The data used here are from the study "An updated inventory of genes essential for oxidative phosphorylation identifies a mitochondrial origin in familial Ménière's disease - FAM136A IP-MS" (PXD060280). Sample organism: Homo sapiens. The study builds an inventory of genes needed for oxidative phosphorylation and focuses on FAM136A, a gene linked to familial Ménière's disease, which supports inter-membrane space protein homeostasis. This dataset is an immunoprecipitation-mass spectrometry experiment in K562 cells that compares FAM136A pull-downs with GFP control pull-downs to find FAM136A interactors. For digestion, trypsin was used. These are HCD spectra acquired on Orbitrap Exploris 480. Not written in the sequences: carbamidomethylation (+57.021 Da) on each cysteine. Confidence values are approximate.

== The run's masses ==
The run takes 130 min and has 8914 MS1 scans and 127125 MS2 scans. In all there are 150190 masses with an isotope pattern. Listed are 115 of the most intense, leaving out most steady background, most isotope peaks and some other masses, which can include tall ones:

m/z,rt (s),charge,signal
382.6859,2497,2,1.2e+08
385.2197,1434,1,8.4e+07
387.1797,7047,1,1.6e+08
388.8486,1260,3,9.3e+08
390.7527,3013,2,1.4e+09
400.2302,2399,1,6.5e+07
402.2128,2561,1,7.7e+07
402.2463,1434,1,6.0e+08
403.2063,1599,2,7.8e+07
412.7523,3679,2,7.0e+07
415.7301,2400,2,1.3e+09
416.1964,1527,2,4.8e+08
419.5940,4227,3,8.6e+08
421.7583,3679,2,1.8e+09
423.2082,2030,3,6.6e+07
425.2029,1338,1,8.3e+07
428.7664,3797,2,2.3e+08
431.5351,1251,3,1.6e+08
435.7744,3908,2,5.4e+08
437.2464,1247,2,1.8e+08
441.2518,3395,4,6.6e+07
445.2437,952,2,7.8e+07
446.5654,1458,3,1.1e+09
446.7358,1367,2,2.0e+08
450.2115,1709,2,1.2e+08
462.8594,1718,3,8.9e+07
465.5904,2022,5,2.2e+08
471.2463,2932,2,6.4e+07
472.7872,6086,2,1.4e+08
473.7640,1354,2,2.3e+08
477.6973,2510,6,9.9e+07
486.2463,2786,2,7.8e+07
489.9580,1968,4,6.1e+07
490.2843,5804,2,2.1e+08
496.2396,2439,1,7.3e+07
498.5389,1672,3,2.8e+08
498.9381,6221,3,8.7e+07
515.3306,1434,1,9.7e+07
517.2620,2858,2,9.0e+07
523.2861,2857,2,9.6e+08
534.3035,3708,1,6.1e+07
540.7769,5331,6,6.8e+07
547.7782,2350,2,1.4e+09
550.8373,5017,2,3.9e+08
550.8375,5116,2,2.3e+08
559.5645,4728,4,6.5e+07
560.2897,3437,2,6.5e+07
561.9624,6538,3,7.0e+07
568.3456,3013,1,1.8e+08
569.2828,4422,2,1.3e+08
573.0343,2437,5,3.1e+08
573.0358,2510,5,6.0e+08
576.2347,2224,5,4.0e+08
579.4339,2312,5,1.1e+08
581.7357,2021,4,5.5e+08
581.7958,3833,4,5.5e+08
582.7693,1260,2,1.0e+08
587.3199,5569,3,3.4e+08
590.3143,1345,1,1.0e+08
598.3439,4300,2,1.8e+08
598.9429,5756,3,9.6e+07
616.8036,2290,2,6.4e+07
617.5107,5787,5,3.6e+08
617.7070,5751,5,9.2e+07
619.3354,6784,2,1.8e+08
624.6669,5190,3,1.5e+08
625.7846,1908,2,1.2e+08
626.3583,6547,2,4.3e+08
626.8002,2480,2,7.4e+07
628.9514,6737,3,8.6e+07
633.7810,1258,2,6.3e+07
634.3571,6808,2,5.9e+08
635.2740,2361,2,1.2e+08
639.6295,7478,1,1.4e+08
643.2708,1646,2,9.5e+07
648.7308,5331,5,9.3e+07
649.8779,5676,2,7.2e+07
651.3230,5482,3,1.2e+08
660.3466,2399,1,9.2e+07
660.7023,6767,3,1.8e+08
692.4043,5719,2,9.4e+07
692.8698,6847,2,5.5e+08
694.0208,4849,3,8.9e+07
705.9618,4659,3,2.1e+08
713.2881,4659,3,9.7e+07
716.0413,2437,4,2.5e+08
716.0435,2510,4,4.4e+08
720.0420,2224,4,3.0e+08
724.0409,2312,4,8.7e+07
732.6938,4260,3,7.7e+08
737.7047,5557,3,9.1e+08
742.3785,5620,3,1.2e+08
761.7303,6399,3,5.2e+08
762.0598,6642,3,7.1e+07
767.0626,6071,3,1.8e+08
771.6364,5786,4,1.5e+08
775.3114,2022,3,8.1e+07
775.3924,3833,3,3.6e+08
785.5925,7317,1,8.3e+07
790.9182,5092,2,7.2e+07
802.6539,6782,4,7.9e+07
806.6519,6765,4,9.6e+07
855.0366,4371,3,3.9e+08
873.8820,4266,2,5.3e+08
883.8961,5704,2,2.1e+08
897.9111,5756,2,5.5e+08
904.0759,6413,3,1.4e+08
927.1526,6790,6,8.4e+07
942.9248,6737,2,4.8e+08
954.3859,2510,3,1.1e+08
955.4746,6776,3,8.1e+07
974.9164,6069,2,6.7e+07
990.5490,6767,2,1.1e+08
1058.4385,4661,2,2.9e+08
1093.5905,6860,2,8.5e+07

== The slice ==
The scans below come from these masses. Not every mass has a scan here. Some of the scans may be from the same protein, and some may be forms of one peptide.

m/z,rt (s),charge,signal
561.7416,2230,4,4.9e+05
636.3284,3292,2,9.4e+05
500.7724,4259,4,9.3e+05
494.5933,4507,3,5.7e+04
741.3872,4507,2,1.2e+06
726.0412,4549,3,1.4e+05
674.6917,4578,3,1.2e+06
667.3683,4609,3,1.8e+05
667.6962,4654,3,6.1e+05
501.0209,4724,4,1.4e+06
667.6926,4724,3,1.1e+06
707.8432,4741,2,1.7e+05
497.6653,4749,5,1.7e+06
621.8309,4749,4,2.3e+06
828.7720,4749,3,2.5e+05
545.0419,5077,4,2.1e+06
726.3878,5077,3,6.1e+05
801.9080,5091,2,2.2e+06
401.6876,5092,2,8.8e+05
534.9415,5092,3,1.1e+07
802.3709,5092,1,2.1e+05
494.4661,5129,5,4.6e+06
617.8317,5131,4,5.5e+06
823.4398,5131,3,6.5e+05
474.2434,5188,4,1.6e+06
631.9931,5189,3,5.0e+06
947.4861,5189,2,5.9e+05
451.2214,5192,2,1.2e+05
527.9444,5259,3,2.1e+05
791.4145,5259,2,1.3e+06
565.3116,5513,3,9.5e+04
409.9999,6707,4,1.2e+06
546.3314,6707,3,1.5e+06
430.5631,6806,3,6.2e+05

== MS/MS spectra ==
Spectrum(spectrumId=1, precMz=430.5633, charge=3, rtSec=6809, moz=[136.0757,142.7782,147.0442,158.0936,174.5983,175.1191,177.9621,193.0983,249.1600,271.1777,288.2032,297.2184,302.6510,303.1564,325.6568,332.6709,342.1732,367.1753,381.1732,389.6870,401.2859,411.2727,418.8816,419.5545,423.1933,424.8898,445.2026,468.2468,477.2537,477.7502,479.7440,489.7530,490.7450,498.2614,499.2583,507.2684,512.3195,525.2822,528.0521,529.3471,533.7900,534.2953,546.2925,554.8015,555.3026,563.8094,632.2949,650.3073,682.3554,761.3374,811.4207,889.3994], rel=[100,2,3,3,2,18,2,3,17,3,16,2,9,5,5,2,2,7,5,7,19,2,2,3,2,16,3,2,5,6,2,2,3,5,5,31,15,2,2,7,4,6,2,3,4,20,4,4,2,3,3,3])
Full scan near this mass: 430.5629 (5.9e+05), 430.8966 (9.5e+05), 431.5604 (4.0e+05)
Best match: YLGYLEQLLR, carrying a sodium ion in place of a proton (+21.982 Da) at an undetermined site, 90%
From: Alpha-S1-casein (CSN1S1, P02662, Bos taurus), a common contaminant
Interpreted peaks: 175.1191 -> y1, 288.2032 -> y2, 401.2859 -> y3, 529.3471 -> y4, 507.2684 -> y8 2+, 563.8094 -> y9 2+, 761.3374 -> b6, 889.3994 -> b7, 158.0936 -> y1-NH3, 271.1777 -> y2-NH3, 512.3195 -> y4-NH3, 498.2614 -> y8-H2O 2+, 554.8015 -> y9-H2O 2+, 555.3026 -> y9-NH3 2+, 249.1600 -> a2, 424.8898 -> parent-NH3 3+, 136.0757 -> imm. Y

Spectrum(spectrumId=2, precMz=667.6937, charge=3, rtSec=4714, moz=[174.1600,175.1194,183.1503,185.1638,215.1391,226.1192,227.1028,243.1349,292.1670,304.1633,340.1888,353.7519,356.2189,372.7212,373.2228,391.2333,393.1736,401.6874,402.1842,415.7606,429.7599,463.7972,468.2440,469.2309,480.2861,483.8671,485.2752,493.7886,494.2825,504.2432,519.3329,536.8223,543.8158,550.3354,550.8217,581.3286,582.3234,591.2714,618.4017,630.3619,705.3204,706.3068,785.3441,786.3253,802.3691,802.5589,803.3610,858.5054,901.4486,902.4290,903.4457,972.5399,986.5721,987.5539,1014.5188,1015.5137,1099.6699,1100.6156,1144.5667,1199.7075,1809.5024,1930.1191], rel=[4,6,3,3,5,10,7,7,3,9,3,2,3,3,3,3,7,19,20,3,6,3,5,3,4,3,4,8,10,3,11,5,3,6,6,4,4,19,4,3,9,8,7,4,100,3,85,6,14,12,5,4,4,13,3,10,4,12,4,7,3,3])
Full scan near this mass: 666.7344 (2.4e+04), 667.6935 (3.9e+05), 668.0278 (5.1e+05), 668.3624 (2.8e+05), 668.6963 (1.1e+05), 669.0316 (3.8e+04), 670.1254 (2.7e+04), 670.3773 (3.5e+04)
Best match: KYKVPQ(deam)LEIVPNSAEER, 85%; or KYKVPQLEIVPN(deam)SAEER, 5%
The fragments leave the site open.
From: Alpha-S1-casein (CSN1S1, P02662, Bos taurus), a common contaminant
Interpreted peaks under the best match: 175.1194 -> y1, 304.1633 -> y2, 504.2432 -> y4, 591.2714 -> y5, 705.3204 -> y6, 802.3691 -> y7, 401.6874 -> y7 2+, 901.4486 -> y8, 1014.5188 -> y9, 292.1670 -> b2, 519.3329 -> b4, 373.2228 -> b6 2+, 858.5054 -> b7, 429.7599 -> b7 2+, 987.5539 -> b8, 494.2825 -> b8 2+, 550.8217 -> b9 2+, 1199.7075 -> b10, 785.3441 -> y7-NH3, 393.1736 -> y7-NH3 2+, 485.2752 -> b8-H2O 2+, 215.1391 -> int(Q(deam)L-CO), 227.1028 -> int(PQ(deam)), 243.1349 -> int(Q(deam)L), 340.1888 -> int(PQ(deam)L), 356.2189 -> int(LEI), 391.2333 -> int(YKV), 469.2309 -> int(PQ(deam)LE)

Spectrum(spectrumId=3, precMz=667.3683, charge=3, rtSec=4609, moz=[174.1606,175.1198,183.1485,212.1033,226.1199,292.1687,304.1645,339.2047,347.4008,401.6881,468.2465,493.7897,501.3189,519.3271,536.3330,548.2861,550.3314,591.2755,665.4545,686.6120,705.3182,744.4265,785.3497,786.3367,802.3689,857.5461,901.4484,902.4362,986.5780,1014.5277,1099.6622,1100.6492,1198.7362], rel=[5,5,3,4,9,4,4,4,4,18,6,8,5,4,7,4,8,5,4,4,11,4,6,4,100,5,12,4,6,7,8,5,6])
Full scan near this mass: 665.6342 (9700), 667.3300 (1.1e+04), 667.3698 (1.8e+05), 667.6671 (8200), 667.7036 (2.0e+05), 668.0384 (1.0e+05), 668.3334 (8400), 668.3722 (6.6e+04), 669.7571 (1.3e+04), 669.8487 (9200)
Relative to scan 2, the neutral mass is about 0.98 Da lighter. Shared peaks include that scan's y1, y2, y5, y6, y7, y7 2+, y8 and y9. Shifted by that mass, divided by the ion's charge: that scan's b8 to 986.5780, b8 2+ to 493.7897, b9 2+ to 550.3314, b10 to 1198.7362.
Best match: KYKVPQLEIVPNSAEER, 99%
From: Alpha-S1-casein (CSN1S1, P02662, Bos taurus), a common contaminant
Interpreted peaks: 175.1198 -> y1, 304.1645 -> y2, 591.2755 -> y5, 705.3182 -> y6, 802.3689 -> y7, 401.6881 -> y7 2+, 901.4484 -> y8, 1014.5277 -> y9, 292.1687 -> b2, 519.3271 -> b4, 744.4265 -> b6, 986.5780 -> b8, 493.7897 -> b8 2+, 1099.6622 -> b9, 550.3314 -> b9 2+, 1198.7362 -> b10, 785.3497 -> y7-NH3, 501.3189 -> b4-H2O, 212.1033 -> int(PN), 226.1199 -> int(PQ), 339.2047 -> int(PQL), 468.2465 -> int(PQLE)

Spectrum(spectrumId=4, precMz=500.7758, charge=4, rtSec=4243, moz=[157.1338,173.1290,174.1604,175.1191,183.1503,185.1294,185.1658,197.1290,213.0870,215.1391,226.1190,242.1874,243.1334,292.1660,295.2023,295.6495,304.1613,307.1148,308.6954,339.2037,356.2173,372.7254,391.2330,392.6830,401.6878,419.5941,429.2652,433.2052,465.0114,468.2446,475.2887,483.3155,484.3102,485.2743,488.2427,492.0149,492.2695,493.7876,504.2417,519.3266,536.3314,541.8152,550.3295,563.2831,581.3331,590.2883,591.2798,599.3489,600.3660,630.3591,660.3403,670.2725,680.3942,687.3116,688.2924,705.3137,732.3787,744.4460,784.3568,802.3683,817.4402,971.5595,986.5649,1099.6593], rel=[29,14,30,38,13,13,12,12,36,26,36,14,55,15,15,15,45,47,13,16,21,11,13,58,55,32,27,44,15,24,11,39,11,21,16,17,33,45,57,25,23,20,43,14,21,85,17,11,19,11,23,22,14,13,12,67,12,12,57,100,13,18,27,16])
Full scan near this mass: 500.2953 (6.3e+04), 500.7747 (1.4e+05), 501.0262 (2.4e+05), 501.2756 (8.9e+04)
Same neutral mass as scan 3, at another charge, but 6 min earlier. Shared peaks include that scan's b9, b9 2+, y1, y2, y5, y6, y7 and y7 2+.
Best match: KYKVPQLEIVPNSAEER, 99%
From: Alpha-S1-casein (CSN1S1, P02662, Bos taurus), a common contaminant
Interpreted peaks: 175.1191 -> y1, 304.1613 -> y2, 433.2052 -> y3, 504.2417 -> y4, 591.2798 -> y5, 705.3137 -> y6, 802.3683 -> y7, 401.6878 -> y7 2+, 292.1660 -> b2, 519.3266 -> b4, 308.6954 -> b5 2+, 744.4460 -> b6, 372.7254 -> b6 2+, 429.2652 -> b7 2+, 986.5649 -> b8, 493.7876 -> b8 2+, 1099.6593 -> b9, 550.3295 -> b9 2+, 687.3116 -> y6-H2O, 688.2924 -> y6-NH3, 784.3568 -> y7-H2O, 392.6830 -> y7-H2O 2+, 563.2831 -> y10-H2O 2+, 732.3787 -> y13-H2O 2+, 599.3489 -> b5-NH3, 485.2743 -> b8-NH3 2+, 541.8152 -> b9-NH3 2+, 197.1290 -> int(VP), 215.1391 -> int(LE-CO), 226.1190 -> int(PQ), 243.1334 -> int(LE), 339.2037 -> int(PQL), 356.2173 -> int(LEI), 391.2330 -> int(YKV), 468.2446 -> int(PQLE), 581.3331 -> int(PQLEI), 680.3942 -> int(PQLEIV)

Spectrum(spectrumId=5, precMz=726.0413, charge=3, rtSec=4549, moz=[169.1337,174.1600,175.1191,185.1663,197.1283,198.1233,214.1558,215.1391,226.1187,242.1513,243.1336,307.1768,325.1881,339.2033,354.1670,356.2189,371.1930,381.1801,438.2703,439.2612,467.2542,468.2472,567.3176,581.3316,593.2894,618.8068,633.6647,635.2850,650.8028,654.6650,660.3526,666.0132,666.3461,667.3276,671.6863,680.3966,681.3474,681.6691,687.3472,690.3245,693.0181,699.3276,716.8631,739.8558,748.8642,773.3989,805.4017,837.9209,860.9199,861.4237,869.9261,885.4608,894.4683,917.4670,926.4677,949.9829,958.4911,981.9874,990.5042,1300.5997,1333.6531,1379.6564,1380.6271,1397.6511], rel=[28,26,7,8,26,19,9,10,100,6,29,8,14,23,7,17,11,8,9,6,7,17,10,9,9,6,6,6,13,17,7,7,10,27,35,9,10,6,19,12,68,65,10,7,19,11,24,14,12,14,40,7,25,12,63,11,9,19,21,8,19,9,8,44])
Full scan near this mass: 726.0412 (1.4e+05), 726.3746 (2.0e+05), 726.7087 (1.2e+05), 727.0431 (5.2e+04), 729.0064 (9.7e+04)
Best match: VPQLEIVPN(-nh3)SAEERLHSM(ox)K, 65%
From: Alpha-S1-casein (CSN1S1, P02662, Bos taurus), a common contaminant, if the peptide is right
Interpreted peaks: 381.1801 -> y3, 1300.5997 -> y11, 650.8028 -> y11 2+, 1397.6511 -> y12, 699.3276 -> y12 2+, 748.8642 -> y13 2+, 805.4017 -> y14 2+, 869.9261 -> y15 2+, 926.4677 -> y16 2+, 990.5042 -> y17 2+, 693.0181 -> y18 3+, 197.1283 -> b2, 325.1881 -> b3, 438.2703 -> b4, 567.3176 -> b5, 680.3966 -> b6, 773.3989 -> b14 2+, 593.2894 -> y10-H2O 2+, 618.8068 -> y11-CH4SO 2+, 1333.6531 -> y12-CH4SO, 1379.6564 -> y12-H2O, 1380.6271 -> y12-NH3, 667.3276 -> y12-CH4SO 2+, 690.3245 -> y12-H2O 2+, 716.8631 -> y13-CH4SO 2+, 739.8558 -> y13-H2O 2+, 837.9209 -> y15-CH4SO 2+, 860.9199 -> y15-H2O 2+, 861.4237 -> y15-NH3 2+, 894.4683 -> y16-CH4SO 2+, 917.4670 -> y16-H2O 2+, 981.9874 -> y17-NH3 2+, 307.1768 -> b3-H2O, 169.1337 -> a2, 198.1233 -> int(PQ-CO), 214.1558 -> int(QL-CO), 215.1391 -> int(LE-CO), 226.1187 -> int(PQ), 242.1513 -> int(QL), 243.1336 -> int(LE), 339.2033 -> int(PQL), 356.2189 -> int(LEI), 371.1930 -> int(QLE), 468.2472 -> int(PQLE), 581.3316 -> int(PQLEI)

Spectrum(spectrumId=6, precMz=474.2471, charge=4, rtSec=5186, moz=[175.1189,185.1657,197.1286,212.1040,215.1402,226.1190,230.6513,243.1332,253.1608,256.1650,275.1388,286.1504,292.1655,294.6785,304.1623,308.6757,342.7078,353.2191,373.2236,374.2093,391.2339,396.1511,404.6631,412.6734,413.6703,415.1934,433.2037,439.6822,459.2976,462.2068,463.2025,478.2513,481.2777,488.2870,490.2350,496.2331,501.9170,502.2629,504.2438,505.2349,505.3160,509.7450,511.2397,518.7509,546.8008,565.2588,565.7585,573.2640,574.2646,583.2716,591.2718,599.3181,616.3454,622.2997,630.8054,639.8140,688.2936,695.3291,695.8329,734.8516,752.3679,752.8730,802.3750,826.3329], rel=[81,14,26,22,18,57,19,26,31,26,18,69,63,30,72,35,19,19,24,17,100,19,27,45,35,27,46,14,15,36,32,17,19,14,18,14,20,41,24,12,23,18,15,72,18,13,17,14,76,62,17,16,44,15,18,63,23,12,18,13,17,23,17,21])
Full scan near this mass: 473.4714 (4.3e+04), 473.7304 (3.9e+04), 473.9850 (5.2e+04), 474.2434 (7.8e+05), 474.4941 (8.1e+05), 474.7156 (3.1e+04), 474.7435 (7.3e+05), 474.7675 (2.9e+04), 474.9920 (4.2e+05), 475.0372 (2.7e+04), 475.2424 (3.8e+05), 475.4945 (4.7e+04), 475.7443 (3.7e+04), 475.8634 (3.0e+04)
Best match: no confident match

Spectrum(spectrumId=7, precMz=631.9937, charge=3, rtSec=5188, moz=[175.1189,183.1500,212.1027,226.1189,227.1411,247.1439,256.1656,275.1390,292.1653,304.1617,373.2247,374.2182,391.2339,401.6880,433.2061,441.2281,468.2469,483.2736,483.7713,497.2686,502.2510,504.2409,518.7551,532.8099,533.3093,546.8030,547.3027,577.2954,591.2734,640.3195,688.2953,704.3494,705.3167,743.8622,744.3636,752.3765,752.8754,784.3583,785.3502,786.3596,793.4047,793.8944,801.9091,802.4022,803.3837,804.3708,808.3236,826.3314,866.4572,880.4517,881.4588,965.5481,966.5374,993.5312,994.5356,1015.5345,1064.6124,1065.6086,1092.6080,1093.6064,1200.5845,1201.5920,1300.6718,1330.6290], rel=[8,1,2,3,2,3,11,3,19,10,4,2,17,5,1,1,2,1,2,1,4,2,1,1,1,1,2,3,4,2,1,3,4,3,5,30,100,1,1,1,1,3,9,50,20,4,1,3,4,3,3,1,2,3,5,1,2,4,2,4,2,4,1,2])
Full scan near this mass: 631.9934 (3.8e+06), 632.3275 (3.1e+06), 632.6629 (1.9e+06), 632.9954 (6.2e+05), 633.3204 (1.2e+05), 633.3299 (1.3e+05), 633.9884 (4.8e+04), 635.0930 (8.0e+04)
Relative to scan 4, the neutral mass is about 106.11 Da lighter. The peaks in common include that scan's y1, y2, y3, y4, y5, y6 and y7 2+. Shifted by that mass, divided by the ion's charge: that scan's b8 to 880.4517 (b7 here), b9 to 993.5312 (b8 here), b9 2+ to 497.2686 (b8 2+ here).
Best match: YKVPQLEIVPNSAEER, carrying a sodium ion in place of a proton (+21.982 Da) at an undetermined site, 90%
From: Alpha-S1-casein (CSN1S1, P02662, Bos taurus), a common contaminant
Interpreted peaks: 175.1189 -> y1, 304.1617 -> y2, 433.2061 -> y3, 504.2409 -> y4, 591.2734 -> y5, 705.3167 -> y6, 401.6880 -> y7 2+, 752.3765 -> y13 2+, 801.9091 -> y14 2+, 292.1653 -> b2, 391.2339 -> b3, 880.4517 -> b7, 993.5312 -> b8, 497.2686 -> b8 2+, 1092.6080 -> b9, 546.8030 -> b9 2+, 688.2953 -> y6-NH3, 784.3583 -> y7-H2O, 743.8622 -> y13-NH3 2+, 275.1390 -> b2-NH3, 373.2247 -> b3-H2O, 965.5481 -> a8, 1064.6124 -> a9, 744.3636 -> y13-NH3 2+ isotope

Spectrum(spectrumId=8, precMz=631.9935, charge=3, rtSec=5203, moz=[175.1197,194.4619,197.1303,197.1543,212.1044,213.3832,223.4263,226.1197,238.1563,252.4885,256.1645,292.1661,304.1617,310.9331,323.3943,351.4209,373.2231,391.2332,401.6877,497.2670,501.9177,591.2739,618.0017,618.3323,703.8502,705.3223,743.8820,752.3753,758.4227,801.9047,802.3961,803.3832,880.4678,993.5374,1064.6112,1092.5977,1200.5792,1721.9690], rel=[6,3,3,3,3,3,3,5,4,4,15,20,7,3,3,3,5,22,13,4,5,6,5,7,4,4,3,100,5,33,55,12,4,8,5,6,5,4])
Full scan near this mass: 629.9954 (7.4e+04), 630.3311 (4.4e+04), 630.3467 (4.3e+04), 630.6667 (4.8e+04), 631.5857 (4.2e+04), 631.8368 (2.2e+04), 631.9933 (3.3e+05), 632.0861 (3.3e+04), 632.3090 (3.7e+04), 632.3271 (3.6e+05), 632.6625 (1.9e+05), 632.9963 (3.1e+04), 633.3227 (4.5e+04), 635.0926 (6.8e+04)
Same precursor as scan 7 and at about the same time. Shared peaks include that scan's b9, y1, y2, y5, y6, y7 2+, y13 2+ and y14 2+.
Best match: YKVPQLEIVPNSAEER, carrying a sodium ion in place of a proton (+21.982 Da) at an undetermined site, 90%
From: Alpha-S1-casein (CSN1S1, P02662, Bos taurus), a common contaminant
Interpreted peaks: 175.1197 -> y1, 304.1617 -> y2, 591.2739 -> y5, 705.3223 -> y6, 401.6877 -> y7 2+, 703.8502 -> y12 2+, 752.3753 -> y13 2+, 501.9177 -> y13 3+, 801.9047 -> y14 2+, 292.1661 -> b2, 391.2332 -> b3, 880.4678 -> b7, 993.5374 -> b8, 497.2670 -> b8 2+, 1092.5977 -> b9, 373.2231 -> b3-H2O, 1064.6112 -> a9, 197.1303 -> int(VP), 212.1044 -> int(PN), 226.1197 -> int(PQ)

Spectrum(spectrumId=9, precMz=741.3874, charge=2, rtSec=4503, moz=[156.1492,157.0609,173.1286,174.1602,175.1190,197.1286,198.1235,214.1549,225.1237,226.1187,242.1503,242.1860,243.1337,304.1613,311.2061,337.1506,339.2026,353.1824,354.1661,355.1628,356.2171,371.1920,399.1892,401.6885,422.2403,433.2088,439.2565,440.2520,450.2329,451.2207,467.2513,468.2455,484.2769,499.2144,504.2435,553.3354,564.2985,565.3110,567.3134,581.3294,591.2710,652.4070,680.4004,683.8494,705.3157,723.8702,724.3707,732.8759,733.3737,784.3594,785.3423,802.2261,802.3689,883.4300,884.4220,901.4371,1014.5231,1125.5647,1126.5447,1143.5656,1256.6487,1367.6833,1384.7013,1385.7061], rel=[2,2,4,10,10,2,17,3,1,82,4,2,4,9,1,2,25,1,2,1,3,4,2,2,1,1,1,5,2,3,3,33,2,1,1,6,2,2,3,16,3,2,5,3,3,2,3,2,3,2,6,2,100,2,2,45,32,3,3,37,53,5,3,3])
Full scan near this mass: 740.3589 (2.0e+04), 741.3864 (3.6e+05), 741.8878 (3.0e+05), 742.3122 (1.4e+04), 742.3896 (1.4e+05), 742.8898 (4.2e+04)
Against scan 4, this peptide measures about 518.31 Da lighter. Shared peaks include that scan's y1, y2, y3, y4, y5, y6, y7 and y7 2+. Moved by the same mass: scan 4's b8 to 468.2455 (b4 here).
Best match: PQLEIVPNSAEER, 99%
From: Alpha-S1-casein (CSN1S1, P02662, Bos taurus), a common contaminant
Interpreted peaks: 175.1190 -> y1, 304.1613 -> y2, 433.2088 -> y3, 504.2435 -> y4, 591.2710 -> y5, 705.3157 -> y6, 802.3689 -> y7, 401.6885 -> y7 2+, 901.4371 -> y8, 451.2207 -> y8 2+, 1014.5231 -> y9, 1143.5656 -> y10, 1256.6487 -> y11, 1384.7013 -> y12, 226.1187 -> b2, 339.2026 -> b3, 468.2455 -> b4, 581.3294 -> b5, 680.4004 -> b6, 784.3594 -> y7-H2O, 785.3423 -> y7-NH3, 883.4300 -> y8-H2O, 1126.5447 -> y10-NH3, 1367.6833 -> y12-NH3, 683.8494 -> y12-H2O 2+, 450.2329 -> b4-H2O, 564.2985 -> b5-NH3, 198.1235 -> a2, 311.2061 -> a3, 440.2520 -> a4, 553.3354 -> a5, 652.4070 -> a6, 732.8759 -> parent-NH3 2+, 197.1286 -> int(VP), 214.1549 -> int(QL-CO), 225.1237 -> int(LE-H2O), 242.1503 -> int(QL), 243.1337 -> int(LE), 353.1824 -> int(QLE-H2O), 356.2171 -> int(LEI), 371.1920 -> int(QLE), 439.2565 -> int(EIVP), 484.2769 -> int(QLEI), 499.2144 -> int(PNSAE), 733.3737 -> parent-NH3 2+ isotope, 1385.7061 -> y12 isotope

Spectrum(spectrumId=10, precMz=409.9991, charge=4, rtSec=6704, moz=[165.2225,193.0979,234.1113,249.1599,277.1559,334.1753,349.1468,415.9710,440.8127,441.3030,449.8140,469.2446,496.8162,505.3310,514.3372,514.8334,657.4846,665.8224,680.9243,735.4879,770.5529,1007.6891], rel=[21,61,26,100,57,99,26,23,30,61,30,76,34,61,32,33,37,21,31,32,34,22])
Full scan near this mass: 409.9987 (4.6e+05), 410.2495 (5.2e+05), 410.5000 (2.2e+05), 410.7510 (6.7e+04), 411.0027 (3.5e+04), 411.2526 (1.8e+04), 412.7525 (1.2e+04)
Best match: YLGYLEQLLRLKK, 99%
From: Alpha-S1-casein (CSN1S1, P02662, Bos taurus), a common contaminant
Interpreted peaks: 657.4846 -> y5, 770.5529 -> y6, 449.8140 -> y7 2+, 514.3372 -> y8 2+, 680.9243 -> y11 2+, 277.1559 -> b2, 334.1753 -> b3, 441.3030 -> y7-NH3 2+, 505.3310 -> y8-H2O 2+, 249.1599 -> a2

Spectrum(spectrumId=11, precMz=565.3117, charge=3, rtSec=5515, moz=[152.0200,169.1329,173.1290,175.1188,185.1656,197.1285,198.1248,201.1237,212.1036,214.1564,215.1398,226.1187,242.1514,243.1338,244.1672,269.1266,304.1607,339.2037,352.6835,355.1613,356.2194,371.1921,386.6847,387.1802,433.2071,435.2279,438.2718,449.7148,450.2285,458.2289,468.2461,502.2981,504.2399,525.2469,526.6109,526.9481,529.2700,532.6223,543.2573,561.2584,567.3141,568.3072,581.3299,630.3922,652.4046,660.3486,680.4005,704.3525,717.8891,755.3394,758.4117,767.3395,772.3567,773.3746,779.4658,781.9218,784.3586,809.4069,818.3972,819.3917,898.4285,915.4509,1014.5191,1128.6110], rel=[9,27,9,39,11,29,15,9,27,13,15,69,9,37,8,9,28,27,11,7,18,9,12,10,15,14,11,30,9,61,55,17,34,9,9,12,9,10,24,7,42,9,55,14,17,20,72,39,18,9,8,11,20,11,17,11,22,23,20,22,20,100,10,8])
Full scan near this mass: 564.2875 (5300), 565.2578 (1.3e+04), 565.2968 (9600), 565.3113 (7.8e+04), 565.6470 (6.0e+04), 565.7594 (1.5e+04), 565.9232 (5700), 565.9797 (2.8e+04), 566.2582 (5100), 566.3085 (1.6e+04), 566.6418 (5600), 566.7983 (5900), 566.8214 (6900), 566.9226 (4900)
Against scan 9, this peptide measures about 212.15 Da heavier. Shifted by that mass: scan 9's b2 to 438.2718 (b4 here), b4 to 680.4005 (b6 here), y7 to 1014.5191 (y9 here).
Best match: VPQLEIVPNSAEERL, 98%
From: Alpha-S1-casein (CSN1S1, P02662, Bos taurus), a common contaminant
Interpreted peaks: 704.3525 -> y6, 352.6835 -> y6 2+, 818.3972 -> y7, 915.4509 -> y8, 458.2289 -> y8 2+, 1014.5191 -> y9, 197.1285 -> b2, 438.2718 -> b4, 567.3141 -> b5, 680.4005 -> b6, 779.4658 -> b7, 781.9218 -> b14 2+, 529.2700 -> y4-NH3, 898.4285 -> y8-NH3, 449.7148 -> y8-NH3 2+, 169.1329 -> a2, 652.4046 -> a6, 339.2037 -> int(PQL), 356.2194 -> int(LEI), 371.1921 -> int(QLE), 468.2461 -> int(PQLE), 581.3299 -> int(PQLEI)

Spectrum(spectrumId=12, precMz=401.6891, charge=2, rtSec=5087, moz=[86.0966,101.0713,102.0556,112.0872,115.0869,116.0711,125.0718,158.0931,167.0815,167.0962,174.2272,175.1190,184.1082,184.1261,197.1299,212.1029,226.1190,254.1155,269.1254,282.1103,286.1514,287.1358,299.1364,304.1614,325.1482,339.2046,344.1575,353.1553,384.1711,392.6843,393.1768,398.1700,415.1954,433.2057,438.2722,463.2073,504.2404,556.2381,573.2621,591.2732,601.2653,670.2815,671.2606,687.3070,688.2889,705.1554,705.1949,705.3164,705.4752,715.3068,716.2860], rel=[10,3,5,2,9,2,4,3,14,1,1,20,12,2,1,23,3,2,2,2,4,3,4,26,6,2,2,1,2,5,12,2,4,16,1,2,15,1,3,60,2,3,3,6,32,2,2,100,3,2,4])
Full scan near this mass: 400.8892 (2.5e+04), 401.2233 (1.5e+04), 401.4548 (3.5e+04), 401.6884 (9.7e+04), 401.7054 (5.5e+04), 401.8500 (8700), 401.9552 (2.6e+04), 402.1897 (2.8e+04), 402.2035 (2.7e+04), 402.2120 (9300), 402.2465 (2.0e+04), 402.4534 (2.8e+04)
Relative to scan 9, the neutral mass is about 679.40 Da lighter. Shared peaks include scan 9's y1, y2, y3, y4, y5 and y6.
Best match: PNSAEER, 99%
From: Alpha-S1-casein (CSN1S1, P02662, Bos taurus), a common contaminant
Interpreted peaks: 175.1190 -> y1, 304.1614 -> y2, 433.2057 -> y3, 504.2404 -> y4, 591.2732 -> y5, 705.3164 -> y6, 212.1029 -> b2, 299.1364 -> b3, 158.0931 -> y1-NH3, 286.1514 -> y2-H2O, 287.1358 -> y2-NH3, 415.1954 -> y3-H2O, 573.2621 -> y5-H2O, 687.3070 -> y6-H2O, 688.2889 -> y6-NH3, 344.1575 -> y6-H2O 2+, 282.1103 -> b3-NH3, 184.1082 -> a2, 392.6843 -> parent-H2O 2+, 393.1768 -> parent-NH3 2+, 102.0556 -> imm. E, 112.0872 -> imm. R-NH3

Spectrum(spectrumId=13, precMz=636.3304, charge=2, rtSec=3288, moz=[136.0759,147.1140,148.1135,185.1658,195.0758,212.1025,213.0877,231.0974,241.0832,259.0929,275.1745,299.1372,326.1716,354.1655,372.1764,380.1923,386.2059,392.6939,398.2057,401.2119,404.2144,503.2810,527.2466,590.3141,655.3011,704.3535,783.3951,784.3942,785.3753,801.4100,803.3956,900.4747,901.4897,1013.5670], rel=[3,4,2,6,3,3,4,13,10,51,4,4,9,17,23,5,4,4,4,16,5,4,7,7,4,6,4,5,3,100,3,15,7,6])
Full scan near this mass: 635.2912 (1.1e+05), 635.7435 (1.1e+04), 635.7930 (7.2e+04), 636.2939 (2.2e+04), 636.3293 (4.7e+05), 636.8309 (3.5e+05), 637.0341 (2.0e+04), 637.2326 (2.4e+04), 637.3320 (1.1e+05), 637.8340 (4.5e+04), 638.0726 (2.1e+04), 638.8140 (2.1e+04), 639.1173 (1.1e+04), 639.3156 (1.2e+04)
Best match: EEIVPNSVEQK, 99%
From: Alpha-S1-casein (CSN1S1, P02662, Bos taurus), a common contaminant
Interpreted peaks: 147.1140 -> y1, 275.1745 -> y2, 404.2144 -> y3, 503.2810 -> y4, 590.3141 -> y5, 704.3535 -> y6, 801.4100 -> y7, 401.2119 -> y7 2+, 900.4747 -> y8, 1013.5670 -> y9, 259.0929 -> b2, 372.1764 -> b3, 386.2059 -> y3-H2O, 783.3951 -> y7-H2O, 784.3942 -> y7-NH3, 392.6939 -> y7-NH3 2+, 241.0832 -> b2-H2O, 354.1655 -> b3-H2O, 231.0974 -> a2, 212.1025 -> int(PN), 299.1372 -> int(PNS), 398.2057 -> int(VPNS), 527.2466 -> int(PNSVE), 655.3011 -> int(PNSVEQ)

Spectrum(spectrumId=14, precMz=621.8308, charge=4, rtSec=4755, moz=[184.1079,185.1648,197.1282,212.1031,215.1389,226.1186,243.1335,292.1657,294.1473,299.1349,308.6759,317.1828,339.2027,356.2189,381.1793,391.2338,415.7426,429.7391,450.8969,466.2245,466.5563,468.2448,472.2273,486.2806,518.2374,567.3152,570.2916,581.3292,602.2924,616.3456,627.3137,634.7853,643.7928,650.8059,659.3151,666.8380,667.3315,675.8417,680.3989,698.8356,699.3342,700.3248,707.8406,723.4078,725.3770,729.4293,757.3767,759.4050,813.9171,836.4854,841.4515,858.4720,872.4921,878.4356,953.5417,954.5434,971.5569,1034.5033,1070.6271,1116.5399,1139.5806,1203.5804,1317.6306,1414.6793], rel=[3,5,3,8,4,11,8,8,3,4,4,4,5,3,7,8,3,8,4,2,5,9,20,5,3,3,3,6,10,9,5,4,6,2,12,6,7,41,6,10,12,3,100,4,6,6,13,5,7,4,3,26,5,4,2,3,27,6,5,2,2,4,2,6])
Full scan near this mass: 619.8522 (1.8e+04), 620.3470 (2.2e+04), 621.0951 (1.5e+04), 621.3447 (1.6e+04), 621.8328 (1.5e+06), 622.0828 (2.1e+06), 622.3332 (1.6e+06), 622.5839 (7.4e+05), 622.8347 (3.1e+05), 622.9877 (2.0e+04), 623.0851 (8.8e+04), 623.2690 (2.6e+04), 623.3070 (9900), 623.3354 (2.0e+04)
Best match: YKVPQLEIVPNSAEERLHSM(ox)K, 99%
From: Alpha-S1-casein (CSN1S1, P02662, Bos taurus), a common contaminant
Interpreted peaks: 294.1473 -> y2, 381.1793 -> y3, 518.2374 -> y4, 1116.5399 -> y9, 1203.5804 -> y10, 602.2924 -> y10 2+, 1317.6306 -> y11, 659.3151 -> y11 2+, 1414.6793 -> y12, 707.8406 -> y12 2+, 472.2273 -> y12 3+, 757.3767 -> y13 2+, 813.9171 -> y14 2+, 878.4356 -> y15 2+, 292.1657 -> b2, 391.2338 -> b3, 616.3456 -> b5, 308.6759 -> b5 2+, 729.4293 -> b6, 858.4720 -> b7, 429.7391 -> b7 2+, 971.5569 -> b8, 486.2806 -> b8 2+, 1070.6271 -> b9, 317.1828 -> y3-CH4SO, 1139.5806 -> y10-CH4SO, 570.2916 -> y10-CH4SO 2+, 627.3137 -> y11-CH4SO 2+, 650.8059 -> y11-NH3 2+, 675.8417 -> y12-CH4SO 2+, 698.8356 -> y12-H2O 2+, 699.3342 -> y12-NH3 2+, 725.3770 -> y13-CH4SO 2+, 841.4515 -> b7-NH3, 953.5417 -> b8-H2O, 184.1079 -> int(PN-CO), 197.1282 -> int(VP), 212.1031 -> int(PN), 215.1389 -> int(LE-CO), 226.1186 -> int(PQ), 243.1335 -> int(LE), 299.1349 -> int(PNS), 339.2027 -> int(PQL), 356.2189 -> int(LEI), 468.2448 -> int(PQLE), 581.3292 -> int(PQLEI), 680.3989 -> int(PQLEIV), 954.5434 -> b8-H2O isotope

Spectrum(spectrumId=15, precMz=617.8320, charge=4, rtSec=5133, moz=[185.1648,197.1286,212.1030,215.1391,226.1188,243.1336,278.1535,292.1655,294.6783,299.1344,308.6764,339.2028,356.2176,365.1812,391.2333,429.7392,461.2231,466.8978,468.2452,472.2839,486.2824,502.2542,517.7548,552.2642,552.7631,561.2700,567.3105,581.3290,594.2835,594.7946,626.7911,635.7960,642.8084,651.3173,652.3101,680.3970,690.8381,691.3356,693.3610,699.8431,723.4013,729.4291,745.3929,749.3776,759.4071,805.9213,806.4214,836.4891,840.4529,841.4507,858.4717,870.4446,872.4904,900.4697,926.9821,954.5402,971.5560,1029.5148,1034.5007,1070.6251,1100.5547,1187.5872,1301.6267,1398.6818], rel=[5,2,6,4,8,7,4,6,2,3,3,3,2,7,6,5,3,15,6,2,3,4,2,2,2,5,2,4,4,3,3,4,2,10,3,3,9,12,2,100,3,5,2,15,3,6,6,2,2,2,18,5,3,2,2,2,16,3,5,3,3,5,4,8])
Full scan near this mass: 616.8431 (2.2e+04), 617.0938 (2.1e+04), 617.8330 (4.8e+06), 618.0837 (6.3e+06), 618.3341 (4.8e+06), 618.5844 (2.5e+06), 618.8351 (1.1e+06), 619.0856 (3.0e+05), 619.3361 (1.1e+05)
Relative to scan 14, this peptide measures about 16.00 Da lighter. Recurring here: that scan's b3, b5 2+, b6, b7, b7 2+, b8, b8 2+ and b9. Moved by the same mass: scan 14's y2 to 278.1535, y3 to 365.1812, y9 to 1100.5547, y10 to 1187.5872, y11 to 1301.6267.
Best match: YKVPQLEIVPNSAEERLHSMK, 99%
From: Alpha-S1-casein (CSN1S1, P02662, Bos taurus), a common contaminant
Interpreted peaks: 278.1535 -> y2, 365.1812 -> y3, 900.4697 -> y7, 1029.5148 -> y8, 1100.5547 -> y9, 1187.5872 -> y10, 1301.6267 -> y11, 651.3173 -> y11 2+, 1398.6818 -> y12, 699.8431 -> y12 2+, 466.8978 -> y12 3+, 749.3776 -> y13 2+, 805.9213 -> y14 2+, 870.4446 -> y15 2+, 926.9821 -> y16 2+, 693.3610 -> y18 3+, 292.1655 -> b2, 391.2333 -> b3, 308.6764 -> b5 2+, 729.4291 -> b6, 858.4717 -> b7, 429.7392 -> b7 2+, 971.5560 -> b8, 486.2824 -> b8 2+, 1070.6251 -> b9, 642.8084 -> y11-NH3 2+, 690.8381 -> y12-H2O 2+, 691.3356 -> y12-NH3 2+, 841.4507 -> b7-NH3, 197.1286 -> int(VP), 212.1030 -> int(PN), 215.1391 -> int(LE-CO), 226.1188 -> int(PQ), 243.1336 -> int(LE), 299.1344 -> int(PNS), 339.2028 -> int(PQL), 356.2176 -> int(LEI), 468.2452 -> int(PQLE), 581.3290 -> int(PQLEI), 680.3970 -> int(PQLEIV), 806.4214 -> y14 2+ isotope

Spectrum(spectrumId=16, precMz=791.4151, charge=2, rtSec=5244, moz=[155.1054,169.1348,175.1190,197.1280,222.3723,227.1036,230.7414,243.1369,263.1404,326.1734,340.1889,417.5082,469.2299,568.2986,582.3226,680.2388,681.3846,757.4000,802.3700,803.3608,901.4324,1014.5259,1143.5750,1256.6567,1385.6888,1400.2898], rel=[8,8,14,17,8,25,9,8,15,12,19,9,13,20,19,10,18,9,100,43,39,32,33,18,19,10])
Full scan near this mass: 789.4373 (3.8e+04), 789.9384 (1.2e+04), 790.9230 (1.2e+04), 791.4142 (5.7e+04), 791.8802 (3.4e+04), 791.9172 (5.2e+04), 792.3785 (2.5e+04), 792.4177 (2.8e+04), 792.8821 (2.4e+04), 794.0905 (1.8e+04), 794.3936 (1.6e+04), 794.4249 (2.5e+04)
Relative to scan 2, this peptide measures about 419.24 Da lighter. The peaks in common include that scan's y1, y7, y8 and y9. Moved by the same mass: scan 2's b8 to 568.2986 (b5 here).
Best match: VPQ(deam)LEIVPNSAEER, 99%
From: Alpha-S1-casein (CSN1S1, P02662, Bos taurus), a common contaminant
Interpreted peaks: 175.1190 -> y1, 802.3700 -> y7, 901.4324 -> y8, 1014.5259 -> y9, 1143.5750 -> y10, 1256.6567 -> y11, 1385.6888 -> y12, 197.1280 -> b2, 326.1734 -> b3, 568.2986 -> b5, 681.3846 -> b6, 169.1348 -> a2, 227.1036 -> int(PQ(deam)), 340.1889 -> int(PQ(deam)L), 469.2299 -> int(PQ(deam)LE)

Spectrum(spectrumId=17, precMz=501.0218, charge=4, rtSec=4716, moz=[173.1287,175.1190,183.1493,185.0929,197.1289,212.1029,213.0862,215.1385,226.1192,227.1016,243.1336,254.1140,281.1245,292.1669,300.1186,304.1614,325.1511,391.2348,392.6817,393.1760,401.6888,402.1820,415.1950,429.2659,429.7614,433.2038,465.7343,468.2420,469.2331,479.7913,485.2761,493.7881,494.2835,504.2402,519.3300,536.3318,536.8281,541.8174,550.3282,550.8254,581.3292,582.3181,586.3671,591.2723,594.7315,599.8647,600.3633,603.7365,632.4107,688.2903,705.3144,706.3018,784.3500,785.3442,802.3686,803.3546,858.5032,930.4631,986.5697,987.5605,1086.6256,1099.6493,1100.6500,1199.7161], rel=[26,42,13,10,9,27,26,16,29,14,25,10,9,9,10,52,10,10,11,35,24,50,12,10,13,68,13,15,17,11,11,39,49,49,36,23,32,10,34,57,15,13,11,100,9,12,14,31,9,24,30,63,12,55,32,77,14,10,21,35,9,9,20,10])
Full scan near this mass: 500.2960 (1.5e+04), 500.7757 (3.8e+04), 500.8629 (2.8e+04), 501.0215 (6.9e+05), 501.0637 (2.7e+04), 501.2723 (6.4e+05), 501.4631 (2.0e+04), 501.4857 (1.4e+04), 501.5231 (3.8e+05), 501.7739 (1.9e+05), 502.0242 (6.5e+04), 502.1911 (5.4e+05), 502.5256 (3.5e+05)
The same neutral mass as scan 2, at another charge and at about the same time. A modification may sit on another residue here, which would move the fragments between the two sites. The peaks in common include that scan's b2, b4, y1, y2, y4 and y5.
Best match: KYKVPQLEIVPN(deam)SAEER, 90%
From: Alpha-S1-casein (CSN1S1, P02662, Bos taurus), a common contaminant
Interpreted peaks: 175.1190 -> y1, 304.1614 -> y2, 433.2038 -> y3, 504.2402 -> y4, 591.2723 -> y5, 706.3018 -> y6, 803.3546 -> y7, 402.1820 -> y7 2+, 292.1669 -> b2, 519.3300 -> b4, 429.2659 -> b7 2+, 986.5697 -> b8, 493.7881 -> b8 2+, 1099.6493 -> b9, 550.3282 -> b9 2+, 599.8647 -> b10 2+, 415.1950 -> y3-H2O, 688.2903 -> y6-H2O, 785.3442 -> y7-H2O, 393.1760 -> y7-H2O 2+, 485.2761 -> b8-NH3 2+, 541.8174 -> b9-NH3 2+, 185.0929 -> int(PN(deam)-CO), 197.1289 -> int(VP), 213.0862 -> int(PN(deam)), 215.1385 -> int(LE-CO), 226.1192 -> int(PQ), 243.1336 -> int(LE), 300.1186 -> int(PN(deam)S), 391.2348 -> int(YKV), 581.3292 -> int(PQLEI), 600.3633 -> b10 2+ isotope

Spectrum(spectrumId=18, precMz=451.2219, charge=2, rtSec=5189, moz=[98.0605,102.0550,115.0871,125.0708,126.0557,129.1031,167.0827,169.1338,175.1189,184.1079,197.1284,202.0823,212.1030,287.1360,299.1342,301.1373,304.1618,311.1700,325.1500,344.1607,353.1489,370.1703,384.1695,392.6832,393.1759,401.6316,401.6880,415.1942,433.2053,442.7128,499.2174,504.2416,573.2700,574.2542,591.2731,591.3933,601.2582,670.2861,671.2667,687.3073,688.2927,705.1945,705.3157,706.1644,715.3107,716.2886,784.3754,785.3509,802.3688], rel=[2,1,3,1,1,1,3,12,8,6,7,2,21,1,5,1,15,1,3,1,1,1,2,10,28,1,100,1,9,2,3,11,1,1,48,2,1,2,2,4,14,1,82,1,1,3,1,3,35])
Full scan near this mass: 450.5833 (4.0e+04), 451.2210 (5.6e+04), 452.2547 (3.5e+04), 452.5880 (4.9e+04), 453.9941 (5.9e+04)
Against scan 12, the neutral mass is about 99.07 Da heavier. Shared peaks include scan 12's y1, y2, y3, y4, y5 and y6. Shifted by that mass: scan 12's b2 to 311.1700 (b3 here).
Best match: VPNSAEER, 99%
From: Alpha-S1-casein (CSN1S1, P02662, Bos taurus), a common contaminant
Interpreted peaks: 175.1189 -> y1, 304.1618 -> y2, 433.2053 -> y3, 504.2416 -> y4, 591.2731 -> y5, 705.3157 -> y6, 802.3688 -> y7, 401.6880 -> y7 2+, 197.1284 -> b2, 311.1700 -> b3, 287.1360 -> y2-NH3, 415.1942 -> y3-H2O, 687.3073 -> y6-H2O, 688.2927 -> y6-NH3, 392.6832 -> y7-H2O 2+, 393.1759 -> y7-NH3 2+, 169.1338 -> a2, 442.7128 -> parent-NH3 2+, 184.1079 -> int(PN-CO), 202.0823 -> int(NS), 212.1030 -> int(PN), 299.1342 -> int(PNS), 370.1703 -> int(PNSA), 499.2174 -> int(PNSAE), 102.0550 -> imm. E

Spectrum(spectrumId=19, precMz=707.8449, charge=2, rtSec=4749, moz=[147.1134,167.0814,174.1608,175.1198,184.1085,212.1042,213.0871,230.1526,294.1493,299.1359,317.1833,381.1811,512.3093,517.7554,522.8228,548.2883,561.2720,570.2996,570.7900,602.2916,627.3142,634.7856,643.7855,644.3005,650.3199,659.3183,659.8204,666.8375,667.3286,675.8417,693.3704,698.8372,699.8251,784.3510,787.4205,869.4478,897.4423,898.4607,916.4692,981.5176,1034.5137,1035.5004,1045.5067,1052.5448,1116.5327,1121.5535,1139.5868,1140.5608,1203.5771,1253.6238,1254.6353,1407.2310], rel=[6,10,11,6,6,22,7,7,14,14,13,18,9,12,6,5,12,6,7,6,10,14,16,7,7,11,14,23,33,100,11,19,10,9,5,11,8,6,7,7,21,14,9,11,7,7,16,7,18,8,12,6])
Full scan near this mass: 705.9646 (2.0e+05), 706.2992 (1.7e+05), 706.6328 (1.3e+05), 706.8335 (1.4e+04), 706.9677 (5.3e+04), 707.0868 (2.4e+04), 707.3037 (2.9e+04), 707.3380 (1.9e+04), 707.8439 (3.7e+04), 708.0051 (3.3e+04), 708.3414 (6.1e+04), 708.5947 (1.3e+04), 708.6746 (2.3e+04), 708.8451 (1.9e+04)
Against scan 14, this peptide measures about 1069.62 Da lighter. Recurring here: scan 14's y2, y3, y9, y10, y10 2+ and y11 2+.
Best match: PNSAEERLHSM(ox)K, 99%
From: Alpha-S1-casein (CSN1S1, P02662, Bos taurus), a common contaminant
Interpreted peaks: 147.1134 -> y1, 294.1493 -> y2, 381.1811 -> y3, 787.4205 -> y6, 916.4692 -> y7, 1045.5067 -> y8, 1116.5327 -> y9, 1203.5771 -> y10, 602.2916 -> y10 2+, 659.3183 -> y11 2+, 212.1042 -> b2, 299.1359 -> b3, 784.3510 -> b7, 897.4423 -> b8, 1034.5137 -> b9, 517.7554 -> b9 2+, 1121.5535 -> b10, 561.2720 -> b10 2+, 634.7856 -> b11 2+, 230.1526 -> y2-CH4SO, 317.1833 -> y3-CH4SO, 898.4607 -> y7-H2O, 981.5176 -> y8-CH4SO, 1052.5448 -> y9-CH4SO, 1139.5868 -> y10-CH4SO, 570.2996 -> y10-CH4SO 2+, 1253.6238 -> y11-CH4SO, 627.3142 -> y11-CH4SO 2+, 650.3199 -> y11-H2O 2+, 184.1085 -> a2, 869.4478 -> a8, 675.8417 -> parent-CH4SO 2+, 698.8372 -> parent-H2O 2+, 659.8204 -> y11 2+ isotope, 1254.6353 -> y11-CH4SO isotope

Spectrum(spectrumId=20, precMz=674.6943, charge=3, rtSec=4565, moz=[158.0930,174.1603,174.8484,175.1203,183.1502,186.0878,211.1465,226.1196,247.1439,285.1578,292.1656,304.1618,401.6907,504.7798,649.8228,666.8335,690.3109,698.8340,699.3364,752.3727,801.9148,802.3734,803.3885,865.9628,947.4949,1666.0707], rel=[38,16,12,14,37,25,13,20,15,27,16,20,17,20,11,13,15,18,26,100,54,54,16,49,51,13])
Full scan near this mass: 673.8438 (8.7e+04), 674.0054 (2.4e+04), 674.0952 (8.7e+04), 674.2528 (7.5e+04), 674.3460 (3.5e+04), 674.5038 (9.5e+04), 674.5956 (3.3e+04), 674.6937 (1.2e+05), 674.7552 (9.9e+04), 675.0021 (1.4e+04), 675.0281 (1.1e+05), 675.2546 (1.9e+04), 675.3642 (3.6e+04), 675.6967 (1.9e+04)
Against scan 3, the neutral mass is about 21.98 Da heavier. Shared peaks include scan 3's b2, y1, y2, y7 and y7 2+. Moved by the same mass, divided by the ion's charge: that scan's b8 2+ to 504.7798.
Best match: KYKVPQLEIVPNSAEER with a sodium ion in place of a proton (+21.982 Da); the site is not settled, 90%
From: Alpha-S1-casein (CSN1S1, P02662, Bos taurus), a common contaminant
Interpreted peaks: 175.1203 -> y1, 304.1618 -> y2, 802.3734 -> y7, 401.6907 -> y7 2+, 752.3727 -> y13 2+, 801.9148 -> y14 2+, 865.9628 -> y15 2+, 947.4949 -> y16 2+, 292.1656 -> b2, 504.7798 -> b8 2+, 158.0930 -> y1-NH3, 226.1196 -> int(PQ)

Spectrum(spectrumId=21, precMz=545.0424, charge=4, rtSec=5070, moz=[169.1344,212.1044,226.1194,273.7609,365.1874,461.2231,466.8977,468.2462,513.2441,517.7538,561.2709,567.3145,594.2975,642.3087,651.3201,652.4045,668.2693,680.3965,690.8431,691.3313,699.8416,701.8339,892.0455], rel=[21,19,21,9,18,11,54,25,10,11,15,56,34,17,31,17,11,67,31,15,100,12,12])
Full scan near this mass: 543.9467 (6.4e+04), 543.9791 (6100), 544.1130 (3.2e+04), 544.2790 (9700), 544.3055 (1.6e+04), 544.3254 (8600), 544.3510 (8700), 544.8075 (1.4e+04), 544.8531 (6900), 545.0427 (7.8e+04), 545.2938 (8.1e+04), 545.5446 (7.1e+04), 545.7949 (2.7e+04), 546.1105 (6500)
Compared with scan 15, the neutral mass is about 291.16 Da lighter. Recurring here: scan 15's y3, y11 2+, y12 2+ and y12 3+. Moved by the same mass: that scan's b7 to 567.3145 (b5 here), b8 to 680.3965 (b6 here).
Best match: VPQLEIVPNSAEERLHSMK, 90%
From: Alpha-S1-casein (CSN1S1, P02662, Bos taurus), a common contaminant
Interpreted peaks: 365.1874 -> y3, 594.2975 -> y10 2+, 651.3201 -> y11 2+, 699.8416 -> y12 2+, 466.8977 -> y12 3+, 567.3145 -> b5, 680.3965 -> b6, 642.3087 -> y11-H2O 2+, 690.8431 -> y12-H2O 2+, 691.3313 -> y12-NH3 2+, 169.1344 -> a2, 652.4045 -> a6, 212.1044 -> int(PN), 226.1194 -> int(PQ), 468.2462 -> int(PQLE)

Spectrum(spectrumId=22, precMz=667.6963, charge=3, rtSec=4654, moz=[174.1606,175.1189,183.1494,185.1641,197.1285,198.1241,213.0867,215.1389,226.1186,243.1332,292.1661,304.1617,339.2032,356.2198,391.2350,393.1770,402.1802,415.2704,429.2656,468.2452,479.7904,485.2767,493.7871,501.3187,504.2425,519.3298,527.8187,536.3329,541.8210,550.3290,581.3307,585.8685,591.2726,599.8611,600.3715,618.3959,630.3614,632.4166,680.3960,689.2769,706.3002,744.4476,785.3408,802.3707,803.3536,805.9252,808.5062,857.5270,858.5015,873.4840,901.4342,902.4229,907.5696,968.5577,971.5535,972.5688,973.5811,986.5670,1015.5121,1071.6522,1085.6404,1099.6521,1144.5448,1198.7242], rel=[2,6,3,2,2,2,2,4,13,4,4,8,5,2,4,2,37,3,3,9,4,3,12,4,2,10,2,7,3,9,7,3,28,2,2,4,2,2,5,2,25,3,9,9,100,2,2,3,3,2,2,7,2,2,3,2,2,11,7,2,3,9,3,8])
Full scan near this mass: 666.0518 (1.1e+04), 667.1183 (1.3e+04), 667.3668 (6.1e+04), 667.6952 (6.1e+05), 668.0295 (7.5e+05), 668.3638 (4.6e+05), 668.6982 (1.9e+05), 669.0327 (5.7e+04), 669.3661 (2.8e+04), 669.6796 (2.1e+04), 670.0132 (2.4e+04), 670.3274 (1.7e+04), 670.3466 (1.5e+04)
Same precursor as scan 2. A modification may sit on another residue here, which would move the fragments between the two sites. Recurring here: that scan's b2, b4, y1, y2, y4 and y5.
Best match: KYKVPQLEIVPN(deam)SAEER, 98%
From: Alpha-S1-casein (CSN1S1, P02662, Bos taurus), a common contaminant
Interpreted peaks: 175.1189 -> y1, 304.1617 -> y2, 504.2425 -> y4, 591.2726 -> y5, 706.3002 -> y6, 803.3536 -> y7, 402.1802 -> y7 2+, 902.4229 -> y8, 1015.5121 -> y9, 1144.5448 -> y10, 292.1661 -> b2, 519.3298 -> b4, 744.4476 -> b6, 857.5270 -> b7, 429.2656 -> b7 2+, 986.5670 -> b8, 493.7871 -> b8 2+, 1099.6521 -> b9, 550.3290 -> b9 2+, 1198.7242 -> b10, 599.8611 -> b10 2+, 689.2769 -> y6-NH3, 785.3408 -> y7-H2O, 393.1770 -> y7-H2O 2+, 501.3187 -> b4-H2O, 968.5577 -> b8-H2O, 485.2767 -> b8-NH3 2+, 541.8210 -> b9-NH3 2+, 1071.6522 -> a9, 197.1285 -> int(VP), 198.1241 -> int(PQ-CO), 213.0867 -> int(PN(deam)), 215.1389 -> int(LE-CO), 226.1186 -> int(PQ), 243.1332 -> int(LE), 339.2032 -> int(PQL), 356.2198 -> int(LEI), 391.2350 -> int(YKV), 468.2452 -> int(PQLE), 581.3307 -> int(PQLEI), 680.3960 -> int(PQLEIV)

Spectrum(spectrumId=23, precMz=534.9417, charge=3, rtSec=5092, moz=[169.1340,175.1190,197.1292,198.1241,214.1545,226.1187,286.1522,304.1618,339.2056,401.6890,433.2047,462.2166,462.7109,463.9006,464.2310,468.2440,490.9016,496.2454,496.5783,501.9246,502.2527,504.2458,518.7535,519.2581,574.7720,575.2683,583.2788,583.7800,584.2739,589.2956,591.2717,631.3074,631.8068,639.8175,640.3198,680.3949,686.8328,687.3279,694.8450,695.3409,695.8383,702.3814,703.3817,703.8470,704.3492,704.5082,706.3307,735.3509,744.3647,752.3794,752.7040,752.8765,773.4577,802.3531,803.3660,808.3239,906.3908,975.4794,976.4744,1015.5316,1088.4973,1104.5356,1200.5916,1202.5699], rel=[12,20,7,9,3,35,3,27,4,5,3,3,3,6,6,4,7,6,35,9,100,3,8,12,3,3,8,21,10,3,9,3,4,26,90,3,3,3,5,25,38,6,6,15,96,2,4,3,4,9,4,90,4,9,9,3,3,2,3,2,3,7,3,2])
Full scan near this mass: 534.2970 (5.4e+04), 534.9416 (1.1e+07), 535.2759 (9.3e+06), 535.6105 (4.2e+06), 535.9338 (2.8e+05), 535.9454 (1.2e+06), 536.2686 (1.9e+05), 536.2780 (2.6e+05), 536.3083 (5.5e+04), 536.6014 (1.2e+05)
Relative to scan 8, this peptide measures about 291.16 Da lighter. Shared peaks include that scan's y1, y2, y5, y7 2+, y12 2+ and y13 2+. Shifted by that mass: that scan's b8 to 702.3814 (b6 here).
Best match: VPQLEIVPNSAEER with a sodium ion in place of a proton (+21.982 Da); the site is not settled, 90%
From: Alpha-S1-casein (CSN1S1, P02662, Bos taurus), a common contaminant
Interpreted peaks: 175.1190 -> y1, 304.1618 -> y2, 433.2047 -> y3, 504.2458 -> y4, 591.2717 -> y5, 401.6890 -> y7 2+, 583.2788 -> y10 2+, 639.8175 -> y11 2+, 703.8470 -> y12 2+, 752.3794 -> y13 2+, 197.1292 -> b2, 589.2956 -> b5, 702.3814 -> b6, 286.1522 -> y2-H2O, 574.7720 -> y10-NH3 2+, 631.3074 -> y11-NH3 2+, 694.8450 -> y12-H2O 2+, 695.3409 -> y12-NH3 2+, 169.1340 -> a2, 339.2056 -> int(PQL), 575.2683 -> y10-NH3 2+ isotope, 631.8068 -> y11-NH3 2+ isotope, 695.8383 -> y12-NH3 2+ isotope

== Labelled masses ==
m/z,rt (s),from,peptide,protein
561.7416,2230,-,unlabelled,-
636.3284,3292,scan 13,EEIVPNSVEQK,"CSN1S1 of Bos taurus, a contaminant"
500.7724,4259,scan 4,KYKVPQLEIVPNSAEER,"CSN1S1 of Bos taurus, a contaminant"
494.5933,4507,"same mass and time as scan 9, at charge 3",PQLEIVPNSAEER,"CSN1S1 of Bos taurus, a contaminant"
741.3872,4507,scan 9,PQLEIVPNSAEER,"CSN1S1 of Bos taurus, a contaminant"
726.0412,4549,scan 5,VPQLEIVPN(-nh3)SAEERLHSM(ox)K (uncertain),"CSN1S1 of Bos taurus, a contaminant, if the peptide is right"
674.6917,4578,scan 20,"KYKVPQLEIVPNSAEER, carrying a sodium ion in place of a proton (+21.982 Da) at an undetermined site","CSN1S1 of Bos taurus, a contaminant"
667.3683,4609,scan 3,KYKVPQLEIVPNSAEER,"CSN1S1 of Bos taurus, a contaminant"
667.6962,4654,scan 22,KYKVPQLEIVPN(deam)SAEER,"CSN1S1 of Bos taurus, a contaminant"
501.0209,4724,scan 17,KYKVPQLEIVPN(deam)SAEER,"CSN1S1 of Bos taurus, a contaminant"
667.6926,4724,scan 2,KYKVPQ(deam)LEIVPNSAEER (site uncertain),"CSN1S1 of Bos taurus, a contaminant"
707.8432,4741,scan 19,PNSAEERLHSM(ox)K,"CSN1S1 of Bos taurus, a contaminant"
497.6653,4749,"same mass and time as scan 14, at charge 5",YKVPQLEIVPNSAEERLHSM(ox)K,"CSN1S1 of Bos taurus, a contaminant"
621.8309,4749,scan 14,YKVPQLEIVPNSAEERLHSM(ox)K,"CSN1S1 of Bos taurus, a contaminant"
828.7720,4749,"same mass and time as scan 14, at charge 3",YKVPQLEIVPNSAEERLHSM(ox)K,"CSN1S1 of Bos taurus, a contaminant"
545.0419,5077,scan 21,VPQLEIVPNSAEERLHSMK,"CSN1S1 of Bos taurus, a contaminant"
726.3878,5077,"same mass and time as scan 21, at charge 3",VPQLEIVPNSAEERLHSMK,"CSN1S1 of Bos taurus, a contaminant"
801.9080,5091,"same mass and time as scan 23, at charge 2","VPQLEIVPNSAEER and a sodium ion in place of a proton (+21.982 Da), position not fixed by the fragments","CSN1S1 of Bos taurus, a contaminant"
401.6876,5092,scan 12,PNSAEER,"CSN1S1 of Bos taurus, a contaminant"
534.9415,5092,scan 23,VPQLEIVPNSAEER with a sodium ion in place of a proton (+21.982 Da); the site is not settled,"CSN1S1 of Bos taurus, a contaminant"
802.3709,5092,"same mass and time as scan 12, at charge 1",PNSAEER,"CSN1S1 of Bos taurus, a contaminant"
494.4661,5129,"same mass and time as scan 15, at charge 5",YKVPQLEIVPNSAEERLHSMK,"CSN1S1 of Bos taurus, a contaminant"
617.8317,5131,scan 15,YKVPQLEIVPNSAEERLHSMK,"CSN1S1 of Bos taurus, a contaminant"
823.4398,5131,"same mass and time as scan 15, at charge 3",YKVPQLEIVPNSAEERLHSMK,"CSN1S1 of Bos taurus, a contaminant"
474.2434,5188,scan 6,unlabelled,-
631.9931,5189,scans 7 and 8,YKVPQLEIVPNSAEER with a sodium ion in place of a proton (+21.982 Da); the site is not settled,"CSN1S1 of Bos taurus, a contaminant"
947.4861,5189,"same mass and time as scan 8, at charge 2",YKVPQLEIVPNSAEER + a sodium ion in place of a proton (+21.982 Da) (site open),"CSN1S1 of Bos taurus, a contaminant"
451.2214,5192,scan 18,VPNSAEER,"CSN1S1 of Bos taurus, a contaminant"
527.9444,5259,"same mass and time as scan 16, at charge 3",VPQ(deam)LEIVPNSAEER,"CSN1S1 of Bos taurus, a contaminant"
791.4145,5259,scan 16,VPQ(deam)LEIVPNSAEER,"CSN1S1 of Bos taurus, a contaminant"
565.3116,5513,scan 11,VPQLEIVPNSAEERL,"CSN1S1 of Bos taurus, a contaminant"
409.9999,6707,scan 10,YLGYLEQLLRLKK,"CSN1S1 of Bos taurus, a contaminant"
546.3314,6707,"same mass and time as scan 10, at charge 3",YLGYLEQLLRLKK,"CSN1S1 of Bos taurus, a contaminant"
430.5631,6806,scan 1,"YLGYLEQLLR, carrying a sodium ion in place of a proton (+21.982 Da) at an undetermined site","CSN1S1 of Bos taurus, a contaminant"

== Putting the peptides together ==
- Scans 1, 2, 3, 4, 7, 8, 9, 10, 11, 12, 13, 14, 15, 16, 17, 18, 19, 20, 21, 22 and 23: 13 peptides of Alpha-S1-casein (CSN1S1, P02662, Bos taurus), a common contaminant. These scans cover residues 84-94 and 106-139 of its 214 residues. Scan 5 may belong here too.